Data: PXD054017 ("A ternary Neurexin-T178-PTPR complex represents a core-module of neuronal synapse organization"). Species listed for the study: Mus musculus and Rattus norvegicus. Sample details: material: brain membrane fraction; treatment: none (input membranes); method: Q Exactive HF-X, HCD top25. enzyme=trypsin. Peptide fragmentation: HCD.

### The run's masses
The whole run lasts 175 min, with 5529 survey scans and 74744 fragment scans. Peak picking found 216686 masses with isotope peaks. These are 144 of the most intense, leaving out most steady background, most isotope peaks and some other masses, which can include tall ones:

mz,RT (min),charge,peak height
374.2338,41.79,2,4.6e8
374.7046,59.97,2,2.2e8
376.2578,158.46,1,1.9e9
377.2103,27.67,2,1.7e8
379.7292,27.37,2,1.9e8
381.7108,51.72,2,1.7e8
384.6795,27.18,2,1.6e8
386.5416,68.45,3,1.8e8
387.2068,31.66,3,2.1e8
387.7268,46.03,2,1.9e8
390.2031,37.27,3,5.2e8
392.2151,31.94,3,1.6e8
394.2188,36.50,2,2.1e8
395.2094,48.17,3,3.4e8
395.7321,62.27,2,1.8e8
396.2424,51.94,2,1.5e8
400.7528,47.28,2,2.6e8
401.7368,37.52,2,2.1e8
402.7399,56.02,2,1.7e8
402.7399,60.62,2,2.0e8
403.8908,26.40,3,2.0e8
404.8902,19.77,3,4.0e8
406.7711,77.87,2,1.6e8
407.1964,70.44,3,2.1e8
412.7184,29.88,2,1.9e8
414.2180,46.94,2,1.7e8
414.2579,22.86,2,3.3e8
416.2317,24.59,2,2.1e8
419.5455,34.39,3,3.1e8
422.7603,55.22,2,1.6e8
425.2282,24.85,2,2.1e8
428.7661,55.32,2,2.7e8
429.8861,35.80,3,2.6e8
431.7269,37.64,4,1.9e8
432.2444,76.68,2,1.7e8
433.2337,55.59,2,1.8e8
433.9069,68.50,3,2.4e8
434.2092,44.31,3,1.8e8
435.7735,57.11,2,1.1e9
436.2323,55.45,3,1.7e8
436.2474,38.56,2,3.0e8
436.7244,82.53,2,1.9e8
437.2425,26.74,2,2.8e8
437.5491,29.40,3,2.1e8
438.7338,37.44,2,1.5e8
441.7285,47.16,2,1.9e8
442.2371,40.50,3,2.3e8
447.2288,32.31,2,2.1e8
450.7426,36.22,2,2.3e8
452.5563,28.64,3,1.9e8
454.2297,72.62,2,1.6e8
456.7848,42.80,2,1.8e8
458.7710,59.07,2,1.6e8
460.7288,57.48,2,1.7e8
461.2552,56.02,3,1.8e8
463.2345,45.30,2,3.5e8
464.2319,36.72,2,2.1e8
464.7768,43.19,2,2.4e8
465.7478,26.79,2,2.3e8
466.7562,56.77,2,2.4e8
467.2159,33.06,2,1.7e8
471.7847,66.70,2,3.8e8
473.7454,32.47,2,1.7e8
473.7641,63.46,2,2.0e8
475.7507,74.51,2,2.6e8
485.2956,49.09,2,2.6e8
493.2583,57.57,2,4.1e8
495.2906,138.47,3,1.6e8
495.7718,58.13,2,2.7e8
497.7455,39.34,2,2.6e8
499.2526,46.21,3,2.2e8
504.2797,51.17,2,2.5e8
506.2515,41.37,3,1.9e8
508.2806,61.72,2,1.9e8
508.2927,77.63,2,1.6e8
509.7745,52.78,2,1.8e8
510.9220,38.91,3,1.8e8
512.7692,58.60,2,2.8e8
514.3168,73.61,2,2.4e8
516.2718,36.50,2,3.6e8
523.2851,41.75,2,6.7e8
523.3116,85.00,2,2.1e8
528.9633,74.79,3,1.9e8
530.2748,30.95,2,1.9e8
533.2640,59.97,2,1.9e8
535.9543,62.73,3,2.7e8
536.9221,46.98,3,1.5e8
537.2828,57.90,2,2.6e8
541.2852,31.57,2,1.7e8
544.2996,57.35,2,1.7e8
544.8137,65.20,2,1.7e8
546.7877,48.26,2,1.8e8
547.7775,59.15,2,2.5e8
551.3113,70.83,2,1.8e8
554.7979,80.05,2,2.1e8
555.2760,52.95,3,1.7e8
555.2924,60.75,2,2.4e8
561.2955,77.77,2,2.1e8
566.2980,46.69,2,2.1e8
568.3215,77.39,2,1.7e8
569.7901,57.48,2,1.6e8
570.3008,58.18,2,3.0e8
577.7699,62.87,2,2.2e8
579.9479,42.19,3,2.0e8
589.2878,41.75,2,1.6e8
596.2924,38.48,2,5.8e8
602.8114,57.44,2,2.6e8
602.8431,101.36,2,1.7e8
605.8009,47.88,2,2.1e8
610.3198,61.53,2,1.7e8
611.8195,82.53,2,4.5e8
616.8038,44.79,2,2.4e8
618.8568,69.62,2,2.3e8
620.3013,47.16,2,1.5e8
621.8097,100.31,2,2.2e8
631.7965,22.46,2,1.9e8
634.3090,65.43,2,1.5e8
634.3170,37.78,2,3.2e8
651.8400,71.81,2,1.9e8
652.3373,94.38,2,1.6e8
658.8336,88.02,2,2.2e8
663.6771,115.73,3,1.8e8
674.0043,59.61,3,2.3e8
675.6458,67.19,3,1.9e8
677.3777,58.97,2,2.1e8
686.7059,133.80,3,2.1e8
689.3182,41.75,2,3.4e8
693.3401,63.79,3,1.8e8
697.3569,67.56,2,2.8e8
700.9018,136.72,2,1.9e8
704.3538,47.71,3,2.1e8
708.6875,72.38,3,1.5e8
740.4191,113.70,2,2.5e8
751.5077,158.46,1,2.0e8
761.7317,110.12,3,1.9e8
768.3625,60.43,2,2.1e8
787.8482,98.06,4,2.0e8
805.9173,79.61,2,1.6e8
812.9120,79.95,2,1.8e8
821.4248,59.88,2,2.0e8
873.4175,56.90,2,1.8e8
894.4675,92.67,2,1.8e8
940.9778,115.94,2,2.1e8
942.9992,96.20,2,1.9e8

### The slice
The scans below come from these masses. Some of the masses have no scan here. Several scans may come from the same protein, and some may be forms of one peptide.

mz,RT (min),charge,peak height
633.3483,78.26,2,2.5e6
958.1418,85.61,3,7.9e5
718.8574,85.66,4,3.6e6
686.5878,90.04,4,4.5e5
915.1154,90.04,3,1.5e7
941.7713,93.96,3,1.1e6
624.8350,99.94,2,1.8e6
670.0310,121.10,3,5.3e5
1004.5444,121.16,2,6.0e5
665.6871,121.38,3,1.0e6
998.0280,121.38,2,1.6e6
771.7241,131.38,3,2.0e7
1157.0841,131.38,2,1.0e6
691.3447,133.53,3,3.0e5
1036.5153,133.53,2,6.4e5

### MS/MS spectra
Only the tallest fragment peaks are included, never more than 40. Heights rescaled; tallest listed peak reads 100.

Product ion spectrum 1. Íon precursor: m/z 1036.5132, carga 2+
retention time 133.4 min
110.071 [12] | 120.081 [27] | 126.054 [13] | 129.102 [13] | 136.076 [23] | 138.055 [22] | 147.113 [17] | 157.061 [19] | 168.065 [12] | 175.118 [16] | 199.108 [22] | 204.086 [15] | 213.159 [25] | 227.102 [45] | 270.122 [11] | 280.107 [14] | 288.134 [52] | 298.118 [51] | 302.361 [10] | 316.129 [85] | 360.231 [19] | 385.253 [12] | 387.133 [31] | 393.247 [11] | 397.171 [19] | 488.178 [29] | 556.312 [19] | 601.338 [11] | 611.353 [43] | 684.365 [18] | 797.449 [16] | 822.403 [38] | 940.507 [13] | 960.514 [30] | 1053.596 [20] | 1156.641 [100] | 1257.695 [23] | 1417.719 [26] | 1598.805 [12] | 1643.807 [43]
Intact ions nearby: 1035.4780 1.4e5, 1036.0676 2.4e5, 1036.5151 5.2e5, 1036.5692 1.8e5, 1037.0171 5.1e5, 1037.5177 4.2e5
Annotation:
147.113: y1
393.247: y3
556.312: y4
684.365: y5
797.449: y6
960.514: y7
1156.641: y9
1257.695: y10
1417.719: y11
1643.807: y13
822.403: y13^2+
316.129: b2
129.102: y1-18
298.118: b2-18
288.134: a2
199.108: internal TP
227.102: internal PE
387.133: internal PEC(+57.02)
488.178: internal PEC(+57.02)T
601.338: internal PVYIQ
120.081: immonium F
136.076: immonium Y
Ranking: {"EWLPEC(+57.02)TPVYIQYFVK": "secure"}

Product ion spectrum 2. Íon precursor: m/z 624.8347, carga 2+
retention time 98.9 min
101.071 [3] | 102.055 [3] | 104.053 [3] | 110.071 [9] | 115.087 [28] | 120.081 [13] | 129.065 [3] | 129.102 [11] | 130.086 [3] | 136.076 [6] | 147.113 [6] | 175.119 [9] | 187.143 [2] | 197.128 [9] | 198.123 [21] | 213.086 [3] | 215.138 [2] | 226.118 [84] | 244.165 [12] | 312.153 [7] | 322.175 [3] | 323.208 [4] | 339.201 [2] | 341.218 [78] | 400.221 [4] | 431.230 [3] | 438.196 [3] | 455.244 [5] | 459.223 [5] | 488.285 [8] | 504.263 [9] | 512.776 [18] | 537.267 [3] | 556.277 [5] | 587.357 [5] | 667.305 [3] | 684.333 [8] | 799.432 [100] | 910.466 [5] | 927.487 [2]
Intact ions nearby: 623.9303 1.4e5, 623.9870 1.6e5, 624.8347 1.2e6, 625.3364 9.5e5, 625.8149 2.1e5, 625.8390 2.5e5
Annotation:
147.113: y1
244.165: y2
341.218: y3
488.285: y4
587.357: y5
799.432: y7
400.221: y7^2+
927.487: y8
512.776: y9^2+
322.175: b3
129.102: y1-18
130.086: y1-17
323.208: y3-18
910.466: y8-17
455.244: y8-18^2+
504.263: y9-17^2+
197.128: a2
198.123: internal PQ-28
213.086: internal PD
226.118: internal PQ
312.153: internal PDV
339.201: internal IPQ
438.196: internal PQPD
459.223: internal PDVF
537.267: internal PQPDV
556.277: internal PDVFP
684.333: internal PQPDVF
101.071: immonium Q
120.081: immonium F
Ranking: {"(-17.03)-QIPQPDVFPPK": "secure"}

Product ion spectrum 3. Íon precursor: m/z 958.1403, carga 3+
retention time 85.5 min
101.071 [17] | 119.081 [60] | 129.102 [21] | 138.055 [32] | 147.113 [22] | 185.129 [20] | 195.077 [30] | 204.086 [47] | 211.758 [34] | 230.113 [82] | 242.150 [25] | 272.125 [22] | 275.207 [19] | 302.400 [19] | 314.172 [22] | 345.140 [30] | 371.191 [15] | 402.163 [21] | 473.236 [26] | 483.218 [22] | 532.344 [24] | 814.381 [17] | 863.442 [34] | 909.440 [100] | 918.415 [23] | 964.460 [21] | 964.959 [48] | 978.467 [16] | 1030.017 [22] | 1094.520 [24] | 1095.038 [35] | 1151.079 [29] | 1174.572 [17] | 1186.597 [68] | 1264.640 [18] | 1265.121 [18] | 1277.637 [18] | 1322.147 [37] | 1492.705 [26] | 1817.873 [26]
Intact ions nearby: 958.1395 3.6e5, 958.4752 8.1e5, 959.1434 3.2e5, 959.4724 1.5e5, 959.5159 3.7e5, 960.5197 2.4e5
Annotation:
147.113: y1
275.207: y2
532.344: y4
863.442: y7
978.467: y8
1277.637: y11
1492.705: y13
1817.873: y16
909.440: y16^2+
1030.017: y18^2+
1094.520: y19^2+
1151.079: y20^2+
1186.597: y21^2+
1264.640: y23^2+
1322.147: y24^2+
230.113: b2
345.140: b3
402.163: b4
814.381: b8
129.102: y1-18
964.460: y17-18^2+
964.959: y17-17^2+
483.218: b5-18
185.129: internal AL
242.150: internal IQ
272.125: internal DGV
314.172: internal ALE
371.191: internal EIQ
101.071: immonium Q
1095.038: y19^2+ iso1
1265.121: y23^2+ iso1
Ranking: {"TQDGVALEIQPLN(+0.98)SQEGLDSEDKEKK": "probable", "TQDGVALEIQPLNSQ(+0.98)EGLDSEDKEKK": "outside chance"}

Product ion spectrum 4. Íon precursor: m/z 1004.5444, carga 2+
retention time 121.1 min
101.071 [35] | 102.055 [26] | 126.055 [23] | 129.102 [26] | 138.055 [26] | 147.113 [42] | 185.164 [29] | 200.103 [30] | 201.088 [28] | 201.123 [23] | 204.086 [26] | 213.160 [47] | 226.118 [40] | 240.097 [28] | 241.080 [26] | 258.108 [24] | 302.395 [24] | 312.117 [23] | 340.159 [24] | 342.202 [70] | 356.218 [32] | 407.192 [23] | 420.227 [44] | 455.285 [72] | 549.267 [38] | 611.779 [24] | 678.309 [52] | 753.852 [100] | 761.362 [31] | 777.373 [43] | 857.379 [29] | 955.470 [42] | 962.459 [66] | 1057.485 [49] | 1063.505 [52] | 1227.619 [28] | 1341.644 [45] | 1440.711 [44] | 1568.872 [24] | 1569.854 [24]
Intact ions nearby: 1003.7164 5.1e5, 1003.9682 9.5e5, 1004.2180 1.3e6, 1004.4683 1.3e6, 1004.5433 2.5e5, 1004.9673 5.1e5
Annotation:
147.113: y1
857.379: y7
1057.485: y9
1341.644: y12
1440.711: y13
213.160: b2
342.202: b3
455.285: b4
129.102: y1-18
185.164: a2
356.218: internal LEL
102.055: immonium E
Ranking: {"VLELIVNGISINC(+71.04)AYTSK": "favoured"}

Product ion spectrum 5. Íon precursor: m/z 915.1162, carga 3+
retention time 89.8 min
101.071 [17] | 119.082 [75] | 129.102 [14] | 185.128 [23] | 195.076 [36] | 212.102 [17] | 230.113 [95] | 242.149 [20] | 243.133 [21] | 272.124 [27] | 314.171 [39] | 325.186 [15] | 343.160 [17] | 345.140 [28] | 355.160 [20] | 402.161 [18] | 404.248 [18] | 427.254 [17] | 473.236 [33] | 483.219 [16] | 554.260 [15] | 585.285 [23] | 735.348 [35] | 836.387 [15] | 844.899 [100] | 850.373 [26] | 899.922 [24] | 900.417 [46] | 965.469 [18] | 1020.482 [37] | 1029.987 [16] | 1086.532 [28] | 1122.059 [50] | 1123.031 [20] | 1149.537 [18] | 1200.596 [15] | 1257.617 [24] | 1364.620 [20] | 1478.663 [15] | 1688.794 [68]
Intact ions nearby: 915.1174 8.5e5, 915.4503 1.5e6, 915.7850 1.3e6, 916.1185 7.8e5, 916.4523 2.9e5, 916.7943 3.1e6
Against scan 3, the neutral mass is about 129.07 Da lighter. Shared peaks include scan 3's b2, b3 and b4. Moved by the same mass, divided by the ion's charge: that scan's y16 to 1688.794 (y15 here), y16^2+ to 844.899 (y15^2+ here), y18^2+ to 965.469 (y17^2+ here), y19^2+ to 1029.987 (y18^2+ here), y20^2+ to 1086.532 (y19^2+ here).
Annotation:
404.248: y3
735.348: y6
850.373: y7
1020.482: y9
1149.537: y10
1364.620: y12
1478.663: y13
1688.794: y15
844.899: y15^2+
965.469: y17^2+
1029.987: y18^2+
1086.532: y19^2+
1122.059: y20^2+
1257.617: y23^2+
230.113: b2
345.140: b3
402.161: b4
129.102: y1-18
473.236: y8-18^2+
836.387: y15-17^2+
899.922: y16-18^2+
900.417: y16-17^2+
212.102: b2-18
483.219: b5-18
554.260: b6-18
185.128: internal AL
242.149: internal IQ
243.133: internal LE
272.124: internal DGV
314.171: internal ALE
325.186: internal PLN
343.160: internal DGVA
427.254: internal ALEI
101.071: immonium Q
Ranking: {"TQDGVALEIQPLNSQEGLDSEDKEK": "secure"}

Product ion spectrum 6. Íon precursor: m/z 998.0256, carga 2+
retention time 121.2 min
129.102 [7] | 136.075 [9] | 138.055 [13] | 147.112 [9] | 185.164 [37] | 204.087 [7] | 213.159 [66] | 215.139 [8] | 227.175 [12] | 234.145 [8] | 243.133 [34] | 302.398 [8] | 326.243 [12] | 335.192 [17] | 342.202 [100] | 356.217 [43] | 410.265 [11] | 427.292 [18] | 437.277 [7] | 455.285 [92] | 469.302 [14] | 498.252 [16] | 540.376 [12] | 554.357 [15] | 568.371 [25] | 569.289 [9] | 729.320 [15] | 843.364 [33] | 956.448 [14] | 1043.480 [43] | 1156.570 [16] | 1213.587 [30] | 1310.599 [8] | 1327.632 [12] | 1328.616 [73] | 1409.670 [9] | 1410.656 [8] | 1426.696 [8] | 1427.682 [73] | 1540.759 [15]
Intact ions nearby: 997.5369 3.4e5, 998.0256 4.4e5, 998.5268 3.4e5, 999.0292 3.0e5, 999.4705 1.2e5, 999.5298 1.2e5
Annotation:
147.112: y1
234.145: y2
335.192: y3
498.252: y4
569.289: y5
729.320: y6
843.364: y7
956.448: y8
1043.480: y9
1156.570: y10
1213.587: y11
1328.616: y12
1427.682: y13
1540.759: y14
213.159: b2
342.202: b3
455.285: b4
568.371: b5
129.102: y1-18
1310.599: y12-18
1409.670: y13-18
1410.656: y13-17
437.277: b4-18
185.164: a2
427.292: a4
540.376: a5
215.139: internal LE-28
227.175: internal LI
243.133: internal LE
326.243: internal LIV
356.217: internal LEL
469.302: internal LELI
136.075: immonium Y
Ranking: {"VLELIVN(+0.98)GISINC(+57.02)AYTSK": "secure"}

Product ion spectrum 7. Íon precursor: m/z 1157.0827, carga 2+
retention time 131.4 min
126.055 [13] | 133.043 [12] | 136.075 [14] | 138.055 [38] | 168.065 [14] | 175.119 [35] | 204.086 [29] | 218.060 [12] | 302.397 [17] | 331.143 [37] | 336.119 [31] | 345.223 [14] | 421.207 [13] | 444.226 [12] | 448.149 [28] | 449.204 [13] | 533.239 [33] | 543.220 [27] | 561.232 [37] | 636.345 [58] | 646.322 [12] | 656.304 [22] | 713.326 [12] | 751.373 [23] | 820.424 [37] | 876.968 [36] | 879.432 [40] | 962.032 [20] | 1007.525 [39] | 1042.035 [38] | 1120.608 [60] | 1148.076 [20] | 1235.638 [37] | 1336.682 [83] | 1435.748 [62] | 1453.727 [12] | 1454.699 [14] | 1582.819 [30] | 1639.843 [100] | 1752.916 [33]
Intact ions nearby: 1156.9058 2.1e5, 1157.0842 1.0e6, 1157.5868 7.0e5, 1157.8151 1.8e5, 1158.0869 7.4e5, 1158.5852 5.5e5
Annotation:
175.119: y1
345.223: y3
636.345: y5
751.373: y6
879.432: y7
1007.525: y8
1120.608: y9
1235.638: y10
1336.682: y11
1435.748: y12
1582.819: y13
1639.843: y14
820.424: y14^2+
1752.916: y15
876.968: y15^2+
1042.035: y18^2+
448.149: b4
561.232: b5
543.220: b5-18
656.304: b6-18
713.326: b7-18
533.239: a5
1148.076: precursor-18^2+
218.060: internal C(+57.02)G
331.143: internal C(+57.02)GL
444.226: internal C(+57.02)GLL
133.043: immonium C(cam)
136.075: immonium Y
Ranking: {"TEC(+57.02)GLLGFVTDLKQDYQAVR": "secure"}

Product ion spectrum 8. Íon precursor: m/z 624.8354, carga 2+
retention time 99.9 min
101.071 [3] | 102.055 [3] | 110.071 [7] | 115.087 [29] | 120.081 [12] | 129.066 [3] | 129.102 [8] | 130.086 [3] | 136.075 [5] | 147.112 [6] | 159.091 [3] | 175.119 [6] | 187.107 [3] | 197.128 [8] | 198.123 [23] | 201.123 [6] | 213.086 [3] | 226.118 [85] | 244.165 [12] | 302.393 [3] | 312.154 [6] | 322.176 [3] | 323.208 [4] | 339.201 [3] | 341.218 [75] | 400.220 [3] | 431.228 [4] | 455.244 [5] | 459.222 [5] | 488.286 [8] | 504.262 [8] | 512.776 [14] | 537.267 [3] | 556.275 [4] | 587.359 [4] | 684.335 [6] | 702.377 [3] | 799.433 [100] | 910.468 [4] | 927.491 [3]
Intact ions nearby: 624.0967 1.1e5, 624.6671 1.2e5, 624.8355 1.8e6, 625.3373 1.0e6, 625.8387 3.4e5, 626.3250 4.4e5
The same precursor as scan 2. Shared peaks include scan 2's y2, y3, y4, y5, y7, y7^2+, y8 and y9^2+.
Annotation:
147.112: y1
244.165: y2
341.218: y3
488.286: y4
587.359: y5
702.377: y6
799.433: y7
400.220: y7^2+
927.491: y8
512.776: y9^2+
322.176: b3
129.102: y1-18
130.086: y1-17
323.208: y3-18
910.468: y8-17
455.244: y8-18^2+
504.262: y9-17^2+
197.128: a2
198.123: internal PQ-28
213.086: internal PD
226.118: internal PQ
312.154: internal PDV
339.201: internal IPQ
459.222: internal PDVF
537.267: internal PQPDV
556.275: internal PDVFP
684.335: internal PQPDVF
101.071: immonium Q
120.081: immonium F
Ranking: {"(-17.03)-QIPQPDVFPPK": "secure"}

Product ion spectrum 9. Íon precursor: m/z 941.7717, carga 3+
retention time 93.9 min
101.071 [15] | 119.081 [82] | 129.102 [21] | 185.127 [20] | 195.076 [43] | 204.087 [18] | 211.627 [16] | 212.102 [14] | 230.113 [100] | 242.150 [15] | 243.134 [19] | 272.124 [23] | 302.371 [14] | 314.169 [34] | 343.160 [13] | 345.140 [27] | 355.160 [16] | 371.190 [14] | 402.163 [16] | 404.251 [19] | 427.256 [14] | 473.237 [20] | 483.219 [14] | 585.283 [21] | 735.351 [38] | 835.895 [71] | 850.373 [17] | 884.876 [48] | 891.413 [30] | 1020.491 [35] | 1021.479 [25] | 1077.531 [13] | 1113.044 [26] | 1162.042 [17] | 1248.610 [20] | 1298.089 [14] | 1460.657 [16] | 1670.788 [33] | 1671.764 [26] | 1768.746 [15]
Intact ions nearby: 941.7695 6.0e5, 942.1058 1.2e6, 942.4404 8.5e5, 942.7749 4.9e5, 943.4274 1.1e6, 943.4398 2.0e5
Compared with scan 5, the neutral mass is about 79.97 Da heavier. Recurring here: that scan's b2, b3, b4, y3, y6, y7 and y9. Moved by the same mass, divided by the ion's charge: that scan's y15 to 1768.746, y15^2+ to 884.876, y20^2+ to 1162.042.
Annotation:
404.251: y3
735.351: y6
850.373: y7
1020.491: y9
1768.746: y15
884.876: y15^2+
1162.042: y20^2+
230.113: b2
345.140: b3
402.163: b4
129.102: y1-18
473.237: y8-18^2+
1460.657: y13-98
1670.788: y15-98
835.895: y15-98^2+
1077.531: y19-98^2+
1113.044: y20-98^2+
212.102: b2-18
483.219: b5-18
1248.610: b12-17
185.127: internal AL
242.150: internal IQ
243.134: internal LE
272.124: internal DGV
314.169: internal ALE
343.160: internal DGVA
371.190: internal EIQ
427.256: internal ALEI
101.071: immonium Q
1021.479: y9 iso1
1671.764: y15-98 iso1
Ranking: {"TQDGVALEIQPLNS(+79.97)QEGLDSEDKEK": "probable"}

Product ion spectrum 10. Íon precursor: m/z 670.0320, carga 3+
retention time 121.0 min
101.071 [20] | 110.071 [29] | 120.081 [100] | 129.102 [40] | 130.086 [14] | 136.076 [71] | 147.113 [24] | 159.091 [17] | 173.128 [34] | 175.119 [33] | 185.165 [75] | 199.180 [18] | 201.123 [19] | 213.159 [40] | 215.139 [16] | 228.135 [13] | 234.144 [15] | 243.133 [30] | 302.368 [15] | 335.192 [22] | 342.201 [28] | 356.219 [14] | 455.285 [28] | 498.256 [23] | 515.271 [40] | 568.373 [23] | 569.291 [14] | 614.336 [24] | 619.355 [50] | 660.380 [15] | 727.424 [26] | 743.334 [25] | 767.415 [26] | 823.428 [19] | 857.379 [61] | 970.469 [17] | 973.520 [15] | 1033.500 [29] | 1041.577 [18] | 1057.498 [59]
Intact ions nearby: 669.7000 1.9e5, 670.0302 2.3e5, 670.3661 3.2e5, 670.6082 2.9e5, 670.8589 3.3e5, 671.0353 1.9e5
Compared with scan 6, this peptide measures about 13.04 Da heavier. Shared peaks include that scan's b3, b4, b5, y1, y2, y3, y4 and y5.
Annotation:
147.113: y1
234.144: y2
335.192: y3
498.256: y4
569.291: y5
743.334: y6
857.379: y7
970.469: y8
1057.498: y9
213.159: b2
342.201: b3
455.285: b4
568.373: b5
129.102: y1-18
130.086: y1-17
159.091: y3-18^2+
185.165: a2
173.128: internal IS-28
201.123: internal IS
215.139: internal LE-28
228.135: internal IN
243.133: internal LE
356.219: internal LEL
136.076: immonium Y
Ranking: {"VLELIVNGISINC(+71.04)AYTSK": "probable"}

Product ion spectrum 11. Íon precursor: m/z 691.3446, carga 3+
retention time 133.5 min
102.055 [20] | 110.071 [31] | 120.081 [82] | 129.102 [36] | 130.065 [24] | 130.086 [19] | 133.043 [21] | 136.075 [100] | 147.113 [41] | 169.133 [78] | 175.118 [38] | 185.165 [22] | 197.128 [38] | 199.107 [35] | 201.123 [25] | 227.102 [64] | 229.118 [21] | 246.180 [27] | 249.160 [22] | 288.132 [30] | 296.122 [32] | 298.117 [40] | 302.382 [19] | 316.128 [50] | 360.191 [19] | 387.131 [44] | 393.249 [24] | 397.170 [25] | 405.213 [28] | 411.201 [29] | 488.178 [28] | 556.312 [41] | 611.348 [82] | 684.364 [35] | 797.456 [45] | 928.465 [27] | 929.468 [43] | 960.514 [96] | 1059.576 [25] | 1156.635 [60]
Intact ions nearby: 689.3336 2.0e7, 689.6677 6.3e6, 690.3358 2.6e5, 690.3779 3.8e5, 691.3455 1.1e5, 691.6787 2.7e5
The same neutral mass as scan 1, at another charge and at about the same time. The peaks in common include scan 1's b2, y1, y3, y4, y5, y6, y7 and y9.
Annotation:
147.113: y1
246.180: y2
393.249: y3
197.128: y3^2+
556.312: y4
684.364: y5
797.456: y6
960.514: y7
1059.576: y8
1156.635: y9
316.128: b2
129.102: y1-18
130.086: y1-17
298.117: b2-18
411.201: b3-18
102.055: a1
288.132: a2
199.107: internal TP
227.102: internal PE
360.191: internal PVY
387.131: internal PEC(+57.02)
405.213: internal YIQ
488.178: internal PEC(+57.02)T
120.081: immonium F
133.043: immonium C(cam)
136.075: immonium Y
Ranking: {"EWLPEC(+57.02)TPVYIQYFVK": "secure"}

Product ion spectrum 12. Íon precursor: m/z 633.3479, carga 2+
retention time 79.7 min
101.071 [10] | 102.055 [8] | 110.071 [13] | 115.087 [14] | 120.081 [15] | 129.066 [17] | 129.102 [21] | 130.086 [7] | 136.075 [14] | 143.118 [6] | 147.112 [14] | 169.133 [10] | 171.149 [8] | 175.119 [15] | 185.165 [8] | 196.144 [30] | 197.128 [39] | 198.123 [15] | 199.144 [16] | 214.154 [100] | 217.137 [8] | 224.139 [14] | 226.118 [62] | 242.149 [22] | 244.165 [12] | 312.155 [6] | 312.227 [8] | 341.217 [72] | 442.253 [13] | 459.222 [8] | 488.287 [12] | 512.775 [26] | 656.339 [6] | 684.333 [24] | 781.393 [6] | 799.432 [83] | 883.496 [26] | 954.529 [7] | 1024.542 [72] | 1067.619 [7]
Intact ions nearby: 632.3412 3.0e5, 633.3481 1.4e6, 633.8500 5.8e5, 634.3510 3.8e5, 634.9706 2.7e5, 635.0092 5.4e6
Against scan 8, the neutral mass is about 17.02 Da heavier. Shared peaks include that scan's y1, y2, y3, y4, y7 and y9^2+.
Annotation:
147.112: y1
244.165: y2
341.217: y3
488.287: y4
799.432: y7
1024.542: y9
512.775: y9^2+
242.149: b2
129.102: y1-18
130.086: y1-17
224.139: b2-18
101.071: a1
214.154: a2
198.123: internal PQ-28
226.118: internal PQ
312.155: internal PDV
459.222: internal PDVF
684.333: internal PQPDVF
120.081: immonium F
Ranking: {"QIPQPDVFPPK": "secure"}
Probably co-isolated: VVLAPQDVVVAR (2+), giving y1 175.119, b2 199.144, b3 312.227, y8 883.496, y9 954.529, y10 1067.619

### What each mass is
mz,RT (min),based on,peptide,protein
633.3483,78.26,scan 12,QIPQPDVFPPK,Atp2b4
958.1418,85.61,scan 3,TQDGVALEIQPLN(+0.98)SQEGLDSEDKEKK (site uncertain),Atp2b4
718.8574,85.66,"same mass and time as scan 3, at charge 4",TQDGVALEIQPLN(+0.98)SQEGLDSEDKEKK (site uncertain),Atp2b4
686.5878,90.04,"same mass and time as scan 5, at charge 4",TQDGVALEIQPLNSQEGLDSEDKEK,Atp2b4
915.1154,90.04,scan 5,TQDGVALEIQPLNSQEGLDSEDKEK,Atp2b4
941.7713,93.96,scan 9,TQDGVALEIQPLNS(+79.97)QEGLDSEDKEK,Atp2b4
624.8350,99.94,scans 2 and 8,(-17.03)-QIPQPDVFPPK,Atp2b4
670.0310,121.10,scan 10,VLELIVNGISINC(+71.04)AYTSK,Atp2b4
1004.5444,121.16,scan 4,VLELIVNGISINC(+71.04)AYTSK (uncertain),"Atp2b4, if the peptide is right"
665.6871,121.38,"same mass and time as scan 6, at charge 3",VLELIVN(+0.98)GISINC(+57.02)AYTSK,Atp2b4
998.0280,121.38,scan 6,VLELIVN(+0.98)GISINC(+57.02)AYTSK,Atp2b4
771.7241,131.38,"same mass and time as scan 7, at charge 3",TEC(+57.02)GLLGFVTDLKQDYQAVR,Atp2b4
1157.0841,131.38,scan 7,TEC(+57.02)GLLGFVTDLKQDYQAVR,Atp2b4
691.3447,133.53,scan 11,EWLPEC(+57.02)TPVYIQYFVK,Atp2b4
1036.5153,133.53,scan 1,EWLPEC(+57.02)TPVYIQYFVK,Atp2b4

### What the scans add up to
- Scans 1, 2, 3, 5, 6, 7, 8, 9, 10, 11 and 12: 6 peptides of Plasma membrane calcium-transporting ATPase 4 (Atp2b4, Q6Q477). These scans cover residues 316-341, 394-409, 490-518 and 536-555 of its 1205 residues. Scan 4 may belong here too.